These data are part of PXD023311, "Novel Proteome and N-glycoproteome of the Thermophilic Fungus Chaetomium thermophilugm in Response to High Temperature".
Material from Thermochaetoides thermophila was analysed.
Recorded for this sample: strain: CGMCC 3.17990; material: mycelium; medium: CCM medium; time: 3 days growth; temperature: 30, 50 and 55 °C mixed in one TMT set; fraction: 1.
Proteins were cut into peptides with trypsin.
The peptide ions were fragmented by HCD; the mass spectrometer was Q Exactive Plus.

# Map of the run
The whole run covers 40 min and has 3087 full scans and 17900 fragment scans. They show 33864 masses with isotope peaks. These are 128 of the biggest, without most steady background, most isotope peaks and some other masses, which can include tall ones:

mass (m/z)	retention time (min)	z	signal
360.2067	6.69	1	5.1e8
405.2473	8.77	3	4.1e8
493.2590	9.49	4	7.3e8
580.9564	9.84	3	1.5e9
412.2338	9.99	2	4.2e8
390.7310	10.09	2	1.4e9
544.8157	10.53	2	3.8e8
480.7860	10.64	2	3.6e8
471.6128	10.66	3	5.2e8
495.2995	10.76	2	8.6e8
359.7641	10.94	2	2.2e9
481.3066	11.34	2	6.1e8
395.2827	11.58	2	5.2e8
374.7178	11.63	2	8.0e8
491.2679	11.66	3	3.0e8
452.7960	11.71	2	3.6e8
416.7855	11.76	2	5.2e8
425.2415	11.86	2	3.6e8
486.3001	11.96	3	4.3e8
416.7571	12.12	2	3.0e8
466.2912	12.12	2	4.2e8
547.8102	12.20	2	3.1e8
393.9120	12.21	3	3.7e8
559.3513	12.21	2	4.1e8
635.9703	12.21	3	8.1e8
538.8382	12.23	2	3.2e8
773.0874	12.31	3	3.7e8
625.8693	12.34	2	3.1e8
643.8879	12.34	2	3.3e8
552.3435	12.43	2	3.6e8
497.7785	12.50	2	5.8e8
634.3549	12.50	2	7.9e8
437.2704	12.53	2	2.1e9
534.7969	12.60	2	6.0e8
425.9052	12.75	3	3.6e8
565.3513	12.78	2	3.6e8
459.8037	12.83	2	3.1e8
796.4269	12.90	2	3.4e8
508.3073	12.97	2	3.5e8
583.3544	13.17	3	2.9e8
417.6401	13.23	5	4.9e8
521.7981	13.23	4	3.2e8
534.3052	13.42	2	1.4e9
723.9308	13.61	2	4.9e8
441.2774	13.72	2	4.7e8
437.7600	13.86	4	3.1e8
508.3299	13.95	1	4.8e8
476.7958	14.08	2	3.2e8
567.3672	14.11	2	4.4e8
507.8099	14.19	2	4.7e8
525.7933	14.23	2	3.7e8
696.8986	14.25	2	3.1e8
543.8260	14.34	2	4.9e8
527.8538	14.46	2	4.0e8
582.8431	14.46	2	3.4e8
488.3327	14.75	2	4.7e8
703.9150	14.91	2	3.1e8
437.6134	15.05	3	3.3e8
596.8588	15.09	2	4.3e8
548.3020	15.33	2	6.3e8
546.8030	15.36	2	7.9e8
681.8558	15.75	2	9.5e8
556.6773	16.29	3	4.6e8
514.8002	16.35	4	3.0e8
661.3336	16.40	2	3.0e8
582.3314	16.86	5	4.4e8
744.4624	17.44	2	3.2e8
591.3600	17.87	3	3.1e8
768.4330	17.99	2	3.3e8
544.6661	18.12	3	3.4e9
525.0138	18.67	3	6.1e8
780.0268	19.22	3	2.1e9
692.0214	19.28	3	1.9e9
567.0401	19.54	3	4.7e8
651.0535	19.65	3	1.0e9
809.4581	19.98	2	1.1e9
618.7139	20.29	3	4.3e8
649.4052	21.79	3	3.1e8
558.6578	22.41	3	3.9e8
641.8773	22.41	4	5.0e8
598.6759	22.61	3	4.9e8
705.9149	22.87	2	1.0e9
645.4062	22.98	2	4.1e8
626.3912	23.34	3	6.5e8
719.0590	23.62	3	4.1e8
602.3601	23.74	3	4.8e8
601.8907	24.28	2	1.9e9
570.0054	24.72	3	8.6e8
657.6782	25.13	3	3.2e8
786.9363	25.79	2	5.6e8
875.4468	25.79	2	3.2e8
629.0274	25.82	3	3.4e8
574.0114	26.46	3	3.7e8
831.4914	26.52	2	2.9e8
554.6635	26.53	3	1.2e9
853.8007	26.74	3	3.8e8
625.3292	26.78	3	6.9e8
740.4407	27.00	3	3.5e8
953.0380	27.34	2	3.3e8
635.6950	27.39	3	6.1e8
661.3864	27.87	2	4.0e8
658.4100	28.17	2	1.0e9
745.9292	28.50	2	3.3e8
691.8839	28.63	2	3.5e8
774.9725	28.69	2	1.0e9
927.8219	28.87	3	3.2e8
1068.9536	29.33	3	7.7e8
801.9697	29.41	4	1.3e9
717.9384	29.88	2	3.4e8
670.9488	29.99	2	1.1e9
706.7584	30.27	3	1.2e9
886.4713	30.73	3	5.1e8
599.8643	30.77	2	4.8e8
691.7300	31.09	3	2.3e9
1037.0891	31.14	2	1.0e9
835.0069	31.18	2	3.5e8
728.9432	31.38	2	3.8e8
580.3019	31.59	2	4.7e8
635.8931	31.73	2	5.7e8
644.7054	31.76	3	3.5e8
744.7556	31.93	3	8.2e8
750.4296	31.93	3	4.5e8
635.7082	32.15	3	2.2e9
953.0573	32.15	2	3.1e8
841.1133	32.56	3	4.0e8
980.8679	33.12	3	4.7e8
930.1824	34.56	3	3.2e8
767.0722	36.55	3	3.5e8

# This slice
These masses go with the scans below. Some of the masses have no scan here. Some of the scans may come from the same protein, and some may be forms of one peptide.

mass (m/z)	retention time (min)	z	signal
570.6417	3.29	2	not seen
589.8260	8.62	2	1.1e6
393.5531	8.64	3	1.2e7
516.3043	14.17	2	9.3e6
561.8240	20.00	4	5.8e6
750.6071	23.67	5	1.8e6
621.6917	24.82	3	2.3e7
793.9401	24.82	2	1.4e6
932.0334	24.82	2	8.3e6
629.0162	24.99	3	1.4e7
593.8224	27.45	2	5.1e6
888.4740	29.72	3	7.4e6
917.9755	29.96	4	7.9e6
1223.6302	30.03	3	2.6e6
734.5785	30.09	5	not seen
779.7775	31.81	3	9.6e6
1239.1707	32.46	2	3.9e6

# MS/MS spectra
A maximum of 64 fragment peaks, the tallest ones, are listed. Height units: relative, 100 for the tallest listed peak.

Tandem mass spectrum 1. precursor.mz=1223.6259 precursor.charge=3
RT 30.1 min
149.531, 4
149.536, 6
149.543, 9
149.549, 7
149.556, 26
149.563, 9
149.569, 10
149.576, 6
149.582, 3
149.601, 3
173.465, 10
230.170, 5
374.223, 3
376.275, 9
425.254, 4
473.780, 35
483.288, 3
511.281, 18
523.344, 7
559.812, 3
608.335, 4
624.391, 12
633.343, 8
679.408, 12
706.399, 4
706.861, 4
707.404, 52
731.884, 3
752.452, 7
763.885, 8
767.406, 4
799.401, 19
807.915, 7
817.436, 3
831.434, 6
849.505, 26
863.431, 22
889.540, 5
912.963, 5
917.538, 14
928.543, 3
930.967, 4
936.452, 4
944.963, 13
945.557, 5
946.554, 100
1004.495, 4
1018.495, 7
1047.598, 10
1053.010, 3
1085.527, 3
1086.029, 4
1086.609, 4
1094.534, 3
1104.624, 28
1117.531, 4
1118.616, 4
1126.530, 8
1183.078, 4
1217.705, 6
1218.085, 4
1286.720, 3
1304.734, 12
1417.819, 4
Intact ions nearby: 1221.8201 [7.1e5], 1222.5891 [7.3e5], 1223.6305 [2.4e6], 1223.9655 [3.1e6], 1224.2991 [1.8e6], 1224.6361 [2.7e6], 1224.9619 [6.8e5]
Explained peaks:
  376.275 y1 +K(tmt)
  523.344 y2 +F
  624.391 y3 +T
  752.452 y4 +Q
  849.505 y5 +P
  425.254 y5²⁺
  946.554 y6 +P
  473.780 y6²⁺
  1047.598 y7 +T
  1104.624 y8 +G
  1217.705 y9 +L
  1304.734 y10 +S
  1417.819 y11 +I
  374.223 b2 +(tmt)-GS
  511.281 b3 +H
  608.335 b4 +P
  707.404 b5 +V
  917.538 b7 +PI
  1118.616 b9 +SN
  559.812 b9²⁺
  633.343 b10²⁺ +F
  706.861 b11²⁺ +M(ox)
  763.885 b12²⁺ +N
  799.401 b13²⁺ +A
  863.431 b14²⁺ +Q
  944.963 b15²⁺ +Y
  1018.495 b16²⁺ +F
  1126.530 b18²⁺ +SE
  1183.078 b19²⁺ +I
  928.543 y6-H2O
  1086.609 y8-H2O
  1286.720 y10-H2O
  936.452 b15-NH3²⁺
  1053.010 b17-H2O²⁺
  1117.531 b18-H2O²⁺
  1218.085 b20-NH3²⁺
  483.288 a3
  679.408 a5
  889.540 a7
  230.170 tag ion
Ranking:
#1 (tmt)-GSHPVPISNFM(ox)NAQYFSEISLGTPPQTFK(tmt) - very strong

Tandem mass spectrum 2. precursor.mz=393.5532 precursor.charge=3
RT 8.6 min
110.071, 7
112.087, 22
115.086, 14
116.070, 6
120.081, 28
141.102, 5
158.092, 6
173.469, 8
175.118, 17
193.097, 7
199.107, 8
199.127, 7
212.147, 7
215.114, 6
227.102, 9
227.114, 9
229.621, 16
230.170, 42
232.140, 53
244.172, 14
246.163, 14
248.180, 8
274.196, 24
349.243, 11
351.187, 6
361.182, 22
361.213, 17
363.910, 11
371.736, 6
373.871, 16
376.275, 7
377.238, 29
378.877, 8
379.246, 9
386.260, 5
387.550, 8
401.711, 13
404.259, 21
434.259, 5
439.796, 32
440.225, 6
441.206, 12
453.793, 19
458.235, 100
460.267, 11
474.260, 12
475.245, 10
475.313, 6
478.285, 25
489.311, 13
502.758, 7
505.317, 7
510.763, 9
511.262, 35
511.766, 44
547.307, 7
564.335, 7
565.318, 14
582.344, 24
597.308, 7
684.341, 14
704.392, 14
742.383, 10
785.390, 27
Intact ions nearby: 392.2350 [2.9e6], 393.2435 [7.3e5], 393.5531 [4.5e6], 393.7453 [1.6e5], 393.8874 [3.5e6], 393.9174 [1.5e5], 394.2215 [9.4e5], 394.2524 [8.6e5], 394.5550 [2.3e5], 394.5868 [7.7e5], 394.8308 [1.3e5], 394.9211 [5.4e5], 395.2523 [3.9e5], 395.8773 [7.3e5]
Explained peaks:
  175.118 y1 +R
  232.140 y2 +G
  361.182 y3 +E
  458.235 y4 +P
  229.621 y4²⁺
  351.187 y6²⁺ +SR
  401.711 y7²⁺ +T
  377.238 b1 +(tmt)-F
  478.285 b2 +T
  565.318 b3 +S
  361.213 b4²⁺ +R
  474.260 b6²⁺ +PE
  158.092 y1-NH3
  215.114 y2-NH3
  440.225 y4-H2O
  441.206 y4-NH3
  597.308 y5-NH3
  684.341 y6-NH3
  785.390 y7-NH3
  547.307 b3-H2O
  704.392 b4-NH3
  349.243 a1
  387.550 parent-H2O³⁺
  199.107 PE-CO internal
  227.102 PE internal
  112.087 R-NH3 immonium
  120.081 F immonium
  230.170 tag ion
Ranking:
#1 (tmt)-FTSRPEGR - very strong

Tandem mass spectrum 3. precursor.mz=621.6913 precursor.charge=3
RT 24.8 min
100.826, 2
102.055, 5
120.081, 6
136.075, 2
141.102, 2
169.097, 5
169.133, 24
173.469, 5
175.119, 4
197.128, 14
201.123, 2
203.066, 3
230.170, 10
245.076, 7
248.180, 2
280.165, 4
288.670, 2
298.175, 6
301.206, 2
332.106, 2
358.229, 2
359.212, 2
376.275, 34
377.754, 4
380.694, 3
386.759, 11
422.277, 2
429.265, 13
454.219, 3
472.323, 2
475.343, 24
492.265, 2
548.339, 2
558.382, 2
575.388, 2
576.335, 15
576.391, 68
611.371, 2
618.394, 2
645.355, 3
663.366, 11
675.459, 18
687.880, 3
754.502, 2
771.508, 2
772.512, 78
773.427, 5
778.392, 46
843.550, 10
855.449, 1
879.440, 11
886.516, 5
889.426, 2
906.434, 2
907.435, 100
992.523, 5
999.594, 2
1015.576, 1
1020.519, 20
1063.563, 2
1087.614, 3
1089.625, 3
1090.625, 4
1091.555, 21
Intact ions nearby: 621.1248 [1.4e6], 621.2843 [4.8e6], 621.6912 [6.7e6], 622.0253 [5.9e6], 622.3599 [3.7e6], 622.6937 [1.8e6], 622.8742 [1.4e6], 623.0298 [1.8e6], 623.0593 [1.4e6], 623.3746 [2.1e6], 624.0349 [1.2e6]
Explained peaks:
  376.275 y1 +K(tmt)
  475.343 y2 +V
  576.391 y3 +T
  675.459 y4 +V
  772.512 y5 +P
  386.759 y5²⁺
  843.550 y6 +A
  422.277 y6²⁺
  301.206 b1 +(tmt)-A
  358.229 b2 +G
  429.265 b3 +A
  576.335 b4 +F
  663.366 b5 +S
  778.392 b6 +D
  907.435 b7 +E
  1020.519 b8 +I
  1091.555 b9 +A
  558.382 y3-H2O
  754.502 y5-H2O
  377.754 y5-H2O²⁺
  773.427 y13-NH3²⁺
  645.355 b5-H2O
  889.426 b7-H2O
  548.339 a4
  879.440 a7
  992.523 a8
  1063.563 a9
  141.102 AP-CO internal
  169.097 AP internal
  169.133 PV-CO internal
  197.128 PV internal
  201.123 VT internal
  203.066 SD internal
  245.076 DE internal
  280.165 PVT-H2O internal
  298.175 PVT internal
  332.106 SDE internal
  102.055 E immonium
  120.081 F immonium
  230.170 tag ion
Ranking:
#1 (tmt)-AGAFSDEIAPVTVK(tmt) - very strong

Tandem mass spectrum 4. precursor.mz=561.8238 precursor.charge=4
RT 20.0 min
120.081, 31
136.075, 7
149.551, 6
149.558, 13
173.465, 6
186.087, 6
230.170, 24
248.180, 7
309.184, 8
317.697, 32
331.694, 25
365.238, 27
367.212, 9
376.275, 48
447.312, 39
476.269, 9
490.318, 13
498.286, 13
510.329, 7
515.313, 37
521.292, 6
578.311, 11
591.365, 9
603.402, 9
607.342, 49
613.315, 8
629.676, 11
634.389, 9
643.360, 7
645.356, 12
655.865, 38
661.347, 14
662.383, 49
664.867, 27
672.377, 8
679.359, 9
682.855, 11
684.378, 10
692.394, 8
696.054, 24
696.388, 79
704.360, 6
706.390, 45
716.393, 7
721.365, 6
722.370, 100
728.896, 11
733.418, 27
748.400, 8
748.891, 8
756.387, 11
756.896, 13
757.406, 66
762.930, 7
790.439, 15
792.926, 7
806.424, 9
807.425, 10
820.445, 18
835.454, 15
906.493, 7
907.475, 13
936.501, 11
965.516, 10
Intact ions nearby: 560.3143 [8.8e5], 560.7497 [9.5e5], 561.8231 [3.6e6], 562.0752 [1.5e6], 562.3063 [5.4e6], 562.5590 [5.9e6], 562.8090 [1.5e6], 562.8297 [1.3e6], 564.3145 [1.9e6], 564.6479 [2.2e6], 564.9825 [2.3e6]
Explained peaks:
  376.275 y1 +K(tmt)
  490.318 y2 +N
  603.402 y3 +I
  510.329 y6²⁺ +RFL
  476.269 y9³⁺ +EYD
  613.315 b6²⁺
  682.855 b7-NH3²⁺
  756.387 b8-NH3²⁺
  120.081 F immonium
  136.075 Y immonium
  230.170 tag ion
Ranking:
#1 (tmt)-AC(cam)K(tmt)EYDRFLINK(tmt) - moderate

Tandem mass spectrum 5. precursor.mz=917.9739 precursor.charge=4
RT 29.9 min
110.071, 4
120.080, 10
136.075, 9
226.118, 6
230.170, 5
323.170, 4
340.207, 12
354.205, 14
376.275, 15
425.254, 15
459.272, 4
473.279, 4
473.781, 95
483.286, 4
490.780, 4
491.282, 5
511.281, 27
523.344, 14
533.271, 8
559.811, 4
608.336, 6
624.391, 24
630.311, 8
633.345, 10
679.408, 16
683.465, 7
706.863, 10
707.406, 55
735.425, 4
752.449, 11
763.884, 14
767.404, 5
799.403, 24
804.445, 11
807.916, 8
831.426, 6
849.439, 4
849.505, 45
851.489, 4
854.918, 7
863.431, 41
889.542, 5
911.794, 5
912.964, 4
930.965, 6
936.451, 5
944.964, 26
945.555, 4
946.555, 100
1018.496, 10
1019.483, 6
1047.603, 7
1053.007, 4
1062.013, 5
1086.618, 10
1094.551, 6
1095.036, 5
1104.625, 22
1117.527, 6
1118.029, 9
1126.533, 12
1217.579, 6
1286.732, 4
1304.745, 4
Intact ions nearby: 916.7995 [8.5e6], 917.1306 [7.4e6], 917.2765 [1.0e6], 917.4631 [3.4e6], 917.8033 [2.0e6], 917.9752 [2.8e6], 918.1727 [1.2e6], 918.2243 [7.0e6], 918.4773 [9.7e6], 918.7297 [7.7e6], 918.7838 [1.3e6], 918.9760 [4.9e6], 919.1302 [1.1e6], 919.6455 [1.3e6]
Same neutral mass as scan 1, at another charge and at about the same time. Recurring here: scan 1's y4, y5, y5²⁺, y6, y6²⁺, y7, y8 and y10.
Explained peaks:
  376.275 y1 +K(tmt)
  523.344 y2 +F
  624.391 y3 +T
  752.449 y4 +Q
  849.505 y5 +P
  425.254 y5²⁺
  946.555 y6 +P
  473.781 y6²⁺
  1047.603 y7 +T
  1104.625 y8 +G
  1304.745 y10 +SL
  511.281 b3 +(tmt)-GSH
  608.336 b4 +P
  707.406 b5 +V
  354.205 b5²⁺
  459.272 b7²⁺ +PI
  559.811 b9²⁺ +SN
  633.345 b10²⁺ +F
  706.863 b11²⁺ +M(ox)
  763.884 b12²⁺ +N
  799.403 b13²⁺ +A
  863.431 b14²⁺ +Q
  944.964 b15²⁺ +Y
  1018.496 b16²⁺ +F
  1062.013 b17²⁺ +S
  1126.533 b18²⁺ +E
  735.425 y4-NH3
  1086.618 y8-H2O
  1286.732 y10-H2O
  854.918 b14-NH3²⁺
  936.451 b15-NH3²⁺
  1053.007 b17-H2O²⁺
  1117.527 b18-H2O²⁺
  1118.029 b18-NH3²⁺
  1217.579 b20-H2O²⁺
  483.286 a3
  679.408 a5
  226.118 PQ internal
  323.170 PPQ internal
  110.071 H immonium
  120.080 F immonium
  136.075 Y immonium
  230.170 tag ion
Ranking:
#1 (tmt)-GSHPVPISNFM(ox)NAQYFSEISLGTPPQTFK(tmt) - very strong

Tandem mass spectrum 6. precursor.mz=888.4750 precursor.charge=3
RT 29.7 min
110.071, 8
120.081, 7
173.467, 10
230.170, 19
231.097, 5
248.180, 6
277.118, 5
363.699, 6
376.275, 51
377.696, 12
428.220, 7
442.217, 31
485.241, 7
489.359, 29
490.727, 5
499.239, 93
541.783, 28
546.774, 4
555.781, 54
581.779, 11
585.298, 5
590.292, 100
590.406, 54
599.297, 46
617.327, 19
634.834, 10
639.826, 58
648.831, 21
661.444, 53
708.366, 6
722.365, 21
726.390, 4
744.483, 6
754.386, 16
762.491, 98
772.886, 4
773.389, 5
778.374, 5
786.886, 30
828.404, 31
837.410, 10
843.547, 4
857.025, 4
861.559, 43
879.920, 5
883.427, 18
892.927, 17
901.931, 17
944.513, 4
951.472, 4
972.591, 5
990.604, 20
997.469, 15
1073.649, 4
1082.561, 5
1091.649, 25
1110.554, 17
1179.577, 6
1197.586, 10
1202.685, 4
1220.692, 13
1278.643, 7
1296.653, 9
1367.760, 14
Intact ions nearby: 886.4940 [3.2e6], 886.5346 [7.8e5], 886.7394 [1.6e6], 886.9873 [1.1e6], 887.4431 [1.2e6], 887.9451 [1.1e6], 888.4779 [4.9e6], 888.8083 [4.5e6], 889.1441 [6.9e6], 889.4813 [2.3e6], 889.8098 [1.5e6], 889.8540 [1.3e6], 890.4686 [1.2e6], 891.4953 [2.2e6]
Explained peaks:
  376.275 y1 +K(tmt)
  489.359 y2 +I
  590.406 y3 +T
  661.444 y4 +A
  762.491 y5 +T
  861.559 y6 +V
  990.604 y7 +E
  1091.649 y8 +T
  1220.692 y9 +E
  1367.760 y10 +F
  617.327 b3 +(tmt)-C(cam)LN
  754.386 b4 +H
  377.696 b4²⁺
  883.427 b5 +E
  442.217 b5²⁺
  997.469 b6 +N
  499.239 b6²⁺
  1110.554 b7 +I
  555.781 b7²⁺
  1197.586 b8 +S
  599.297 b8²⁺
  1296.653 b9 +V
  648.831 b9²⁺
  722.365 b10²⁺ +F
  786.886 b11²⁺ +E
  837.410 b12²⁺ +T
  901.931 b13²⁺ +E
  951.472 b14²⁺ +V
  744.483 y5-H2O
  843.547 y6-H2O
  972.591 y7-H2O
  1073.649 y8-H2O
  1202.685 y9-H2O
  490.727 b6-NH3²⁺
  546.774 b7-H2O²⁺
  1179.577 b8-H2O
  590.292 b8-H2O²⁺
  1278.643 b9-H2O
  639.826 b9-H2O²⁺
  778.374 b11-NH3²⁺
  828.404 b12-H2O²⁺
  892.927 b13-H2O²⁺
  726.390 a4
  1082.561 a7
  231.097 ET internal
  277.118 FE internal
  110.071 H immonium
  120.081 F immonium
  230.170 tag ion
Ranking:
#1 (tmt)-C(cam)LNHENISVFETEVTATIK(tmt) - very strong

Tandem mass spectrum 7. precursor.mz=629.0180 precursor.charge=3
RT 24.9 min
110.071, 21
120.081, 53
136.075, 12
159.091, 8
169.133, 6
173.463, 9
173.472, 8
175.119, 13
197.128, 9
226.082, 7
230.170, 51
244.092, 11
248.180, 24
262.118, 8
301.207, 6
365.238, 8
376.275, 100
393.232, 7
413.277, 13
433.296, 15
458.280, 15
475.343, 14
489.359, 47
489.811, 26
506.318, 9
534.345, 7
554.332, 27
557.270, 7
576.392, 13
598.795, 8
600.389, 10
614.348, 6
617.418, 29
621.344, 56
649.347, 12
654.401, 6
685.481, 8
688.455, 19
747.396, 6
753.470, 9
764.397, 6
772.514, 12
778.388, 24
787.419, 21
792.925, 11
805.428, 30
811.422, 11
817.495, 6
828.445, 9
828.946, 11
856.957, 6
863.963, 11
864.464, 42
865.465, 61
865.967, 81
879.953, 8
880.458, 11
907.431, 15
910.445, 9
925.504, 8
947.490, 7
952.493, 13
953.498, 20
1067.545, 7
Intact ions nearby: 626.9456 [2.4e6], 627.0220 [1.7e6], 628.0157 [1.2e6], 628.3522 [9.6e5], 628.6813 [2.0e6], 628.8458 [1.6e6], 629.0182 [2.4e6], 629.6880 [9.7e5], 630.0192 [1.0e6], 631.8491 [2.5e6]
Explained peaks: none
Ranking: no reliable match

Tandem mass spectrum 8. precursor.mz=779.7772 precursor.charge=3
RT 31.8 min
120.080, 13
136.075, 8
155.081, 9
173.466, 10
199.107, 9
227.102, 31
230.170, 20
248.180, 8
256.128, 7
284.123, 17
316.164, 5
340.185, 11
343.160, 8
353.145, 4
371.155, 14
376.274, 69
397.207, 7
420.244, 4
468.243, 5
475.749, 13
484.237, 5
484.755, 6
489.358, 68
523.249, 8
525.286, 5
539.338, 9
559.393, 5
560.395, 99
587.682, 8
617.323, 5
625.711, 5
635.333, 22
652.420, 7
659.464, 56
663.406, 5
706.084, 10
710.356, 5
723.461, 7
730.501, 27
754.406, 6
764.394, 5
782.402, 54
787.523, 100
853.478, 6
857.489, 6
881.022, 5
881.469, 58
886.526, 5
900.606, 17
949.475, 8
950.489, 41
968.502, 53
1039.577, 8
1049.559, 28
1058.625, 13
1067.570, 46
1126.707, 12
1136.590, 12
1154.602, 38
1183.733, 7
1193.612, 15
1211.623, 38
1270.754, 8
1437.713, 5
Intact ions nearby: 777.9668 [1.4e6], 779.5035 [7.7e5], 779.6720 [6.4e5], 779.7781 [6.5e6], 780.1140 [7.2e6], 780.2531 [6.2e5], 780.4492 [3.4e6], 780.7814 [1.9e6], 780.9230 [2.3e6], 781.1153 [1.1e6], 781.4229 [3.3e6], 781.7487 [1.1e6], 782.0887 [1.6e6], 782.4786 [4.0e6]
Explained peaks:
  376.274 y1 +K(tmt)
  489.358 y2 +I
  560.395 y3 +A
  659.464 y4 +V
  730.501 y5 +A
  787.523 y6 +G
  900.606 y7 +L
  1126.707 y9 +PE
  1183.733 y10 +G
  1270.754 y11 +S
  635.333 b4
  782.402 b5 +F
  881.469 b6 +V
  968.502 b7 +S
  1067.570 b8 +V
  1154.602 b9 +S
  1211.623 b10 +G
  1437.713 b12 +PE
  617.323 b4-H2O
  764.394 b5-H2O
  950.489 b7-H2O
  1049.559 b8-H2O
  1136.590 b9-H2O
  1193.612 b10-H2O
  754.406 a5
  853.478 a6
  1039.577 a8
  155.081 GP internal
  199.107 PE-CO internal
  227.102 PE internal
  284.123 GPE internal
  340.185 PEL internal
  371.155 SGPE internal
  397.207 GPEL internal
  468.243 PELGA internal
  120.080 F immonium
  230.170 tag ion
Ranking:
#1 (tmt)-FNGSFVSVSGPELGAVAIK(tmt) - very strong

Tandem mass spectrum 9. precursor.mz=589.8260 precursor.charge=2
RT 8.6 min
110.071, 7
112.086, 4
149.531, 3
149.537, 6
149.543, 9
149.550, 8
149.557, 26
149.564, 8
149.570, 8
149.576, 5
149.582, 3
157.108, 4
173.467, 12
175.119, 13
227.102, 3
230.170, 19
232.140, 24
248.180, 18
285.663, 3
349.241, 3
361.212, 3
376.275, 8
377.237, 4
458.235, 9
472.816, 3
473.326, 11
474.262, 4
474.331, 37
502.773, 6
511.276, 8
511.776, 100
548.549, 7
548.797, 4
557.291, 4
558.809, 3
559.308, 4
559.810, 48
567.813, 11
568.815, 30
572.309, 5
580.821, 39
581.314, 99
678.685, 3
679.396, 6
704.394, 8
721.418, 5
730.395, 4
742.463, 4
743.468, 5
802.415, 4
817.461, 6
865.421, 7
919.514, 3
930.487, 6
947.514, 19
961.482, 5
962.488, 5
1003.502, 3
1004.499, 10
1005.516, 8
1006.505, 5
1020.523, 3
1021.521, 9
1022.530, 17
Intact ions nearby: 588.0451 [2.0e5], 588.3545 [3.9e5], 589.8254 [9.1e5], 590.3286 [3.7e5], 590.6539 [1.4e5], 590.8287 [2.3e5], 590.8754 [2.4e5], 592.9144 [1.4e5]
Same neutral mass as scan 2, in a different charge state and at about the same time. Recurring here: scan 2's b1, b4²⁺, b6²⁺, y1, y2 and y4.
Explained peaks:
  175.119 y1 +R
  232.140 y2 +G
  458.235 y4 +PE
  802.415 y7 +TSR
  377.237 b1 +(tmt)-F
  721.418 b4 +TSR
  361.212 b4²⁺
  947.514 b6 +PE
  474.262 b6²⁺
  502.773 b7²⁺ +G
  157.108 y1-H2O
  704.394 b4-NH3
  930.487 b6-NH3
  349.241 a1
  919.514 a6
  580.821 parent-H2O²⁺
  581.314 parent-NH3²⁺
  112.086 R-NH3 immonium
  230.170 tag ion
Ranking:
#1 (tmt)-FTSRPEGR - strong

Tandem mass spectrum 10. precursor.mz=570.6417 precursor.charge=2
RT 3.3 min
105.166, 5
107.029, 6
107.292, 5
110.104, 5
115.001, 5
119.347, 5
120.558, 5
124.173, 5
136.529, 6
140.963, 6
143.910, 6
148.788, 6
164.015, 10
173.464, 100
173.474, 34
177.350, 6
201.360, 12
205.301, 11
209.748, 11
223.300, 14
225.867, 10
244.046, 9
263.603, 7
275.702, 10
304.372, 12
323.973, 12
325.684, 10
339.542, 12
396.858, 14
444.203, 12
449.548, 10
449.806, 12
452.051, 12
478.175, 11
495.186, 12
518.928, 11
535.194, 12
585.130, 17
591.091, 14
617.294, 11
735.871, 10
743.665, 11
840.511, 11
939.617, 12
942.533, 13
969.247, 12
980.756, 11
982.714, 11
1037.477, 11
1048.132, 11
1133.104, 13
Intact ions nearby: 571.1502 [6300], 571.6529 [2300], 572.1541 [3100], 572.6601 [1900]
Explained peaks: none
Ranking: unassigned

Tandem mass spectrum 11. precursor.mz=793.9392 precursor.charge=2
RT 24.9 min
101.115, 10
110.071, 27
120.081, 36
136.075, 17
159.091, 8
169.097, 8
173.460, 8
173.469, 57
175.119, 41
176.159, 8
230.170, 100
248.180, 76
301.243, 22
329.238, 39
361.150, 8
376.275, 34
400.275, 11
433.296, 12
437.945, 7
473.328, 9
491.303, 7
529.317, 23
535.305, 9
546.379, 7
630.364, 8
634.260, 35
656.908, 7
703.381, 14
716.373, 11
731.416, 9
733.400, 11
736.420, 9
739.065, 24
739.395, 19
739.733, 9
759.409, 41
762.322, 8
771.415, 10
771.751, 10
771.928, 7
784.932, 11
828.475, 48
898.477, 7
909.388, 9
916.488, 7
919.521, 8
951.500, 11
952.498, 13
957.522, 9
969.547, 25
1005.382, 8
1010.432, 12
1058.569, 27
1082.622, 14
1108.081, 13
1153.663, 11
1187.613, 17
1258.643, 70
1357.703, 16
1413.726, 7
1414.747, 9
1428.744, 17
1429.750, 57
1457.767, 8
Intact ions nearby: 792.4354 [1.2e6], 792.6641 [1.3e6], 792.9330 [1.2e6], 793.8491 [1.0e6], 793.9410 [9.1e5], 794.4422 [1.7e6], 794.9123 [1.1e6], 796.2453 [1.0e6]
Explained peaks:
  175.119 y1 +R
  731.416 y6
  828.475 y7 +P
  957.522 y8 +E
  1058.569 y9 +T
  1187.613 y10 +E
  1258.643 y11 +A
  329.238 b1 +(tmt)-V
  400.275 b2 +A
  529.317 b3 +E
  630.364 b4 +T
  759.409 b5 +E
  969.547 b7 +PL
  1082.622 b8 +L
  1153.663 b9 +A
  301.243 a1
  784.932 parent-H2O²⁺
  230.170 tag ion
Ranking:
#1 (tmt)-VAETEPLLAQMR - very strong

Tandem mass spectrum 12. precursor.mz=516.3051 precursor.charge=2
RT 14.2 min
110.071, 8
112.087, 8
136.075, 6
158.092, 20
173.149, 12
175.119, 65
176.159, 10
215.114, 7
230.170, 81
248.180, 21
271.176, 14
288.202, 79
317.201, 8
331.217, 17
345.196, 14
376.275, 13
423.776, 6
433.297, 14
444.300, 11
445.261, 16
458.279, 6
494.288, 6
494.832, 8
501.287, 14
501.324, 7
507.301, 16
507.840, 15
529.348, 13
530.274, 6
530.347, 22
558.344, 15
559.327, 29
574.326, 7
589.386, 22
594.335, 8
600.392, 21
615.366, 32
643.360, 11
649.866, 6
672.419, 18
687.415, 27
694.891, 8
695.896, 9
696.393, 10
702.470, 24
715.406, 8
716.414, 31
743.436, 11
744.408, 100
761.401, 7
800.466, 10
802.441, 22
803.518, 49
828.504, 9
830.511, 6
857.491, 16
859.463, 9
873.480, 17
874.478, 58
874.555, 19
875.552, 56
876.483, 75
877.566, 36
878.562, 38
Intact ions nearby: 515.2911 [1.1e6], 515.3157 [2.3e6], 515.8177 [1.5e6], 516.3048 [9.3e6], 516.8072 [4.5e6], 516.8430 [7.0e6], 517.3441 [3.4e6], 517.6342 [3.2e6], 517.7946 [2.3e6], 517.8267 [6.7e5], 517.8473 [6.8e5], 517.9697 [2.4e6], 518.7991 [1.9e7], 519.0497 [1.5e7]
Explained peaks:
  175.119 y1 +R
  288.202 y2 +L
  715.406 y6
  317.201 b1 +(tmt)-S
  445.261 b2 +Q
  558.344 b3 +L
  615.366 b4 +G
  744.408 b5 +E
  857.491 b6 +L
  158.092 y1-NH3
  271.176 y2-NH3
  530.347 a3
  716.414 a5
  507.301 parent-H2O²⁺
  112.087 R-NH3 immonium
  230.170 tag ion
Ranking:
#1 (tmt)-SQLGELR - moderate

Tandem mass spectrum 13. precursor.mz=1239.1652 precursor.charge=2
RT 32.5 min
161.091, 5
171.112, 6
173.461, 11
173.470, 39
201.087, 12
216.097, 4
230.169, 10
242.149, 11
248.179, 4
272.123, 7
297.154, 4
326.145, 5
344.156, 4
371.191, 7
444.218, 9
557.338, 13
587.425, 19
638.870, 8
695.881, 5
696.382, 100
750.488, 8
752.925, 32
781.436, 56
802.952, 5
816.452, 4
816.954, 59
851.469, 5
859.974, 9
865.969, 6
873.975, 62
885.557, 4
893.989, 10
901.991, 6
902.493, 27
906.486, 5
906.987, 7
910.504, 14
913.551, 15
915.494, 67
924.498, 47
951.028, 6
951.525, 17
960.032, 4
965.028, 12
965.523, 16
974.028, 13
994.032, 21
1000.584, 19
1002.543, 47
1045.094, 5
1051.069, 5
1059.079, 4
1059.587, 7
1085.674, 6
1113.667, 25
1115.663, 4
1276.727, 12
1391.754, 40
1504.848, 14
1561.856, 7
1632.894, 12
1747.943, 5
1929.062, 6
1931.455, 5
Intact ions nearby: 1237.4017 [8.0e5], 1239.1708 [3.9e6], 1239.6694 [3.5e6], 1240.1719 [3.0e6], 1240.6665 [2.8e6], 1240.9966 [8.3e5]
Explained peaks:
  161.091 y2 +AA
  587.425 b1 +(tmt)-K(tmt)
  750.488 b2 +Y
  913.551 b3 +Y
  1000.584 b4 +S
  1113.667 b5 +I
  1276.727 b6 +Y
  1391.754 b7 +D
  1504.848 b8 +L
  1561.856 b9 +G
  781.436 b9²⁺
  1632.894 b10 +A
  816.954 b10²⁺
  873.975 b11²⁺ +N
  924.498 b12²⁺ +T
  974.028 b13²⁺ +V
  1002.543 b14²⁺ +G
  1059.079 b15²⁺ +L
  272.123 y3-H2O
  915.494 b12-H2O²⁺
  1929.062 b13-H2O
  965.028 b13-H2O²⁺
  965.523 b13-NH3²⁺
  994.032 b14-NH3²⁺
  885.557 a3
  1085.674 a5
  171.112 LG internal
  201.087 AE internal
  216.097 NT internal
  242.149 LGA internal
  344.156 GANT internal
  371.191 GLAE internal
  230.169 tag ion
  1059.587 b15²⁺ 13C
Ranking:
#1 (tmt)-K(tmt)YYSIYDLGANTVGLAEAA - very strong

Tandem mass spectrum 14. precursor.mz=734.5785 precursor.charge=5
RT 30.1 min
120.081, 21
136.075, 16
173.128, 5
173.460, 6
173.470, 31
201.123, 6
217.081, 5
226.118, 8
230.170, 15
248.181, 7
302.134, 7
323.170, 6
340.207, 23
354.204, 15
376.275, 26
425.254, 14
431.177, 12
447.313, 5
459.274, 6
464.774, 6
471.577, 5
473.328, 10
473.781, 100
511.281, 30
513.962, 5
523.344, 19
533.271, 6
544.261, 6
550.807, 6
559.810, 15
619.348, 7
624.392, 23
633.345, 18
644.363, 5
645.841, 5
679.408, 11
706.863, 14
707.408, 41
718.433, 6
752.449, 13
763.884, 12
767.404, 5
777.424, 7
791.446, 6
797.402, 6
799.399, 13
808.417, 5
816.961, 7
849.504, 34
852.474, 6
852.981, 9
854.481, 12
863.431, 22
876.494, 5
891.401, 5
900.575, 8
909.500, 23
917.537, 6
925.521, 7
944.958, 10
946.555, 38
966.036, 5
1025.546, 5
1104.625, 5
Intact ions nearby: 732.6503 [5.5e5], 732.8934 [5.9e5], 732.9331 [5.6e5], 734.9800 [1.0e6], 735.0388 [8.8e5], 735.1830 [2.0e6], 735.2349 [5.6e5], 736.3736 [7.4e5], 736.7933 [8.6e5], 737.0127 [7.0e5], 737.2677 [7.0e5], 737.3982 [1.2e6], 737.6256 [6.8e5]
Same neutral mass as scan 1, in a different charge state and at about the same time. Shared peaks include scan 1's y2, y3, y4, y5, y5²⁺, y6, y6²⁺ and y8.
Explained peaks:
  376.275 y1 +K(tmt)
  523.344 y2 +F
  624.392 y3 +T
  752.449 y4 +Q
  849.504 y5 +P
  425.254 y5²⁺
  946.555 y6 +P
  473.781 y6²⁺
  1104.625 y8 +GT
  511.281 b3 +(tmt)-GSH
  707.408 b5 +PV
  354.204 b5²⁺
  917.537 b7 +PI
  459.274 b7²⁺
  559.810 b9²⁺ +SN
  633.345 b10²⁺ +F
  706.863 b11²⁺ +M(ox)
  763.884 b12²⁺ +N
  799.399 b13²⁺ +A
  863.431 b14²⁺ +Q
  944.958 b15²⁺ +Y
  464.774 y6-H2O²⁺
  644.363 y10-NH3²⁺
  550.807 b9-H2O²⁺
  679.408 a5
  173.128 IS-CO internal
  201.123 IS internal
  217.081 SE internal
  226.118 PQ internal
  323.170 PPQ internal
  120.081 F immonium
  136.075 Y immonium
  230.170 tag ion
Ranking:
#1 (tmt)-GSHPVPISNFM(ox)NAQYFSEISLGTPPQTFK(tmt) - very strong

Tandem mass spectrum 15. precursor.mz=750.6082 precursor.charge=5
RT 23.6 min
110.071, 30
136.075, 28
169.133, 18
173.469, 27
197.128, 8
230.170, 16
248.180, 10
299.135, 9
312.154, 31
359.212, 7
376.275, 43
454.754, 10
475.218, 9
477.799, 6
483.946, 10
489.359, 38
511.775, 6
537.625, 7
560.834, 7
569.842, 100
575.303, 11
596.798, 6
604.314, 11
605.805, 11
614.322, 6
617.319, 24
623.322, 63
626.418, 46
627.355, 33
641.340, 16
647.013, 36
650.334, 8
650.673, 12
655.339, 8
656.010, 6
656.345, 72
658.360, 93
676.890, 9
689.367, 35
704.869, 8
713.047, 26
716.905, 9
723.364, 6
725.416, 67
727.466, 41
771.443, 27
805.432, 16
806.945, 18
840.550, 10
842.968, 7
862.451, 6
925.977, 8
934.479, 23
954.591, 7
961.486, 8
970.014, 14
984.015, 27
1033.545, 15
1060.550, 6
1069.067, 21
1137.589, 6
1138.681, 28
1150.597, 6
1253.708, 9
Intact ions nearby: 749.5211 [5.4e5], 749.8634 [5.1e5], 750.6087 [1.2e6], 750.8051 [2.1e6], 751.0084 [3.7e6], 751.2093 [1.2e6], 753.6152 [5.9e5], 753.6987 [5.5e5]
Explained peaks:
  376.275 y1 +K(tmt)
  489.359 y2 +L
  626.418 y3 +H
  727.466 y4 +T
  840.550 y5 +L
  954.591 y6 +N
  477.799 y6²⁺
  1138.681 y8 +PS
  569.842 y8²⁺
  1253.708 y9 +D
  627.355 y9²⁺
  676.890 y10²⁺ +V
  725.416 y11²⁺ +P
  483.946 y11³⁺
  806.945 y12²⁺ +Y
  359.212 b1 +(tmt)-E
  658.360 b4 +LAD
  771.443 b5 +I
  454.754 b6²⁺ +H
  511.775 b7²⁺ +N
  805.432 b10²⁺ +DK(tmt)D
  862.451 b11²⁺ +N
  575.303 b11³⁺
  604.314 b12³⁺ +S
  934.479 b13²⁺ +G
  623.322 b13³⁺
  984.015 b14²⁺ +V
  656.345 b14³⁺
  1033.545 b15²⁺ +V
  689.367 b15³⁺
  1069.067 b16²⁺ +A
  713.047 b16³⁺
  1150.597 b17²⁺ +Y
  560.834 y8-H2O²⁺
  716.905 y11-NH3²⁺
  1060.550 b16-NH3²⁺
  169.133 PV-CO internal
  197.128 PV internal
  299.135 PSN internal
  312.154 PVD internal
  475.218 YPVD internal
  110.071 H immonium
  136.075 Y immonium
  230.170 tag ion
Ranking:
#1 (tmt)-ELADIHNDK(tmt)DNSGVVAYPVDPSNLTHLK(tmt) - very strong

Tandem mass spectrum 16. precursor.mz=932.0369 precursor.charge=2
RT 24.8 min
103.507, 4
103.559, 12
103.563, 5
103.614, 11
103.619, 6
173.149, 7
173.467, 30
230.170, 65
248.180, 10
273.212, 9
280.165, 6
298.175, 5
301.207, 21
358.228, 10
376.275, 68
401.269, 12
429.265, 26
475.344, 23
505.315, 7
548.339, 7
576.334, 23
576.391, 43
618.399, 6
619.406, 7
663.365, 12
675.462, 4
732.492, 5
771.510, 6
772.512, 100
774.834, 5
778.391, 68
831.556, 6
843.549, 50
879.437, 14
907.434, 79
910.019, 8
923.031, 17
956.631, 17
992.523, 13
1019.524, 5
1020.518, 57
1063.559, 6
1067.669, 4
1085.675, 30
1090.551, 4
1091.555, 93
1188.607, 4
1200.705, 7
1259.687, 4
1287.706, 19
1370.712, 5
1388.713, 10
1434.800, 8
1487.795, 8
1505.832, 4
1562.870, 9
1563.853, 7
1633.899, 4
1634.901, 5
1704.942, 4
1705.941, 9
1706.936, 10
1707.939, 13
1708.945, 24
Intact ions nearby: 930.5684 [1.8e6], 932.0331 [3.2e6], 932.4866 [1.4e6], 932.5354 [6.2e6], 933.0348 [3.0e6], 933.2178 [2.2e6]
Same neutral mass as scan 3, at another charge and at about the same time. Recurring here: that scan's b8, b9, y1, y2, y3, y4, y5 and y6.
Explained peaks:
  376.275 y1 +K(tmt)
  475.344 y2 +V
  576.391 y3 +T
  675.462 y4 +V
  772.512 y5 +P
  843.549 y6 +A
  956.631 y7 +I
  1085.675 y8 +E
  1200.705 y9 +D
  1434.800 y11 +FS
  1505.832 y12 +A
  1562.870 y13 +G
  301.207 b1 +(tmt)-A
  358.228 b2 +G
  429.265 b3 +A
  576.334 b4 +F
  663.365 b5 +S
  778.391 b6 +D
  907.434 b7 +E
  1020.518 b8 +I
  1091.555 b9 +A
  1188.607 b10 +P
  1388.713 b12 +VT
  1487.795 b13 +V
  1067.669 y8-H2O
  1370.712 b12-H2O
  273.212 a1
  401.269 a3
  548.339 a4
  879.437 a7
  992.523 a8
  1063.559 a9
  923.031 parent-H2O²⁺
  280.165 PVT-H2O internal
  298.175 PVT internal
  230.170 tag ion
Ranking:
#1 (tmt)-AGAFSDEIAPVTVK(tmt) - very strong

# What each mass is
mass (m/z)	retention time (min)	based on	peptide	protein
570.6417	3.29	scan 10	unknown	-
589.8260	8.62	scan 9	(tmt)-FTSRPEGR	Squalene monooxygenase (G0S5A1)
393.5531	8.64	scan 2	(tmt)-FTSRPEGR	Squalene monooxygenase (G0S5A1)
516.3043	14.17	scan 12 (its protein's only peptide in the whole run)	(tmt)-SQLGELR (uncertain)	Protein BZZ1 (G0SDN6), if the peptide is right (rests on one peptide)
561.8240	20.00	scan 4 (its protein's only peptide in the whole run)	(tmt)-AC(cam)K(tmt)EYDRFLINK(tmt) (uncertain)	Copper transport protein (G0SFS9), if the peptide is right (rests on one peptide)
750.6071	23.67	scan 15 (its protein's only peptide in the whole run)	(tmt)-ELADIHNDK(tmt)DNSGVVAYPVDPSNLTHLK(tmt)	Ubiquitin-conjugating enzyme E2 2 (G0SH59) (rests on one peptide)
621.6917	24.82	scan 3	(tmt)-AGAFSDEIAPVTVK(tmt)	acetyl-CoA C-acetyltransferase (G0S665)
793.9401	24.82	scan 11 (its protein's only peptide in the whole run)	(tmt)-VAETEPLLAQMR	Tetratricopeptide repeat domain-containing protein (G0S484) (rests on one peptide)
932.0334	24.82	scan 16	(tmt)-AGAFSDEIAPVTVK(tmt)	acetyl-CoA C-acetyltransferase (G0S665)
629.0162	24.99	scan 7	unknown	-
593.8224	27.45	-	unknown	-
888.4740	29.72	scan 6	(tmt)-C(cam)LNHENISVFETEVTATIK(tmt)	Squalene monooxygenase (G0S5A1)
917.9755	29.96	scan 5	(tmt)-GSHPVPISNFM(ox)NAQYFSEISLGTPPQTFK(tmt)	Aspartic-type endopeptidase-like protein (G0S288)
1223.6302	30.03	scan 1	(tmt)-GSHPVPISNFM(ox)NAQYFSEISLGTPPQTFK(tmt)	Aspartic-type endopeptidase-like protein (G0S288)
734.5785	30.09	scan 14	(tmt)-GSHPVPISNFM(ox)NAQYFSEISLGTPPQTFK(tmt)	Aspartic-type endopeptidase-like protein (G0S288)
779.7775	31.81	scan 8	(tmt)-FNGSFVSVSGPELGAVAIK(tmt)	acetyl-CoA C-acetyltransferase (G0S665)
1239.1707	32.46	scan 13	(tmt)-K(tmt)YYSIYDLGANTVGLAEAA	Aspartic-type endopeptidase-like protein (G0S288)

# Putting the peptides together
- Scans 1, 5, 13 and 14: 2 peptides of Aspartic-type endopeptidase-like protein (CTHT_0016370, G0S288, Chaetomium thermophilum). These scans cover residues 72-100 and 378-396 of its 396 residues.
- Scans 2, 6 and 9: 2 peptides of Squalene monooxygenase (CTHT_0032780, G0S5A1, Chaetomium thermophilum). These scans cover residues 126-133 and 148-166 of its 499 residues.
- Scans 3, 8 and 16: 2 peptides of acetyl-CoA C-acetyltransferase (CTHT_0034340, G0S665, Chaetomium thermophilum). These scans cover residues 49-67 and 224-237 of its 428 residues.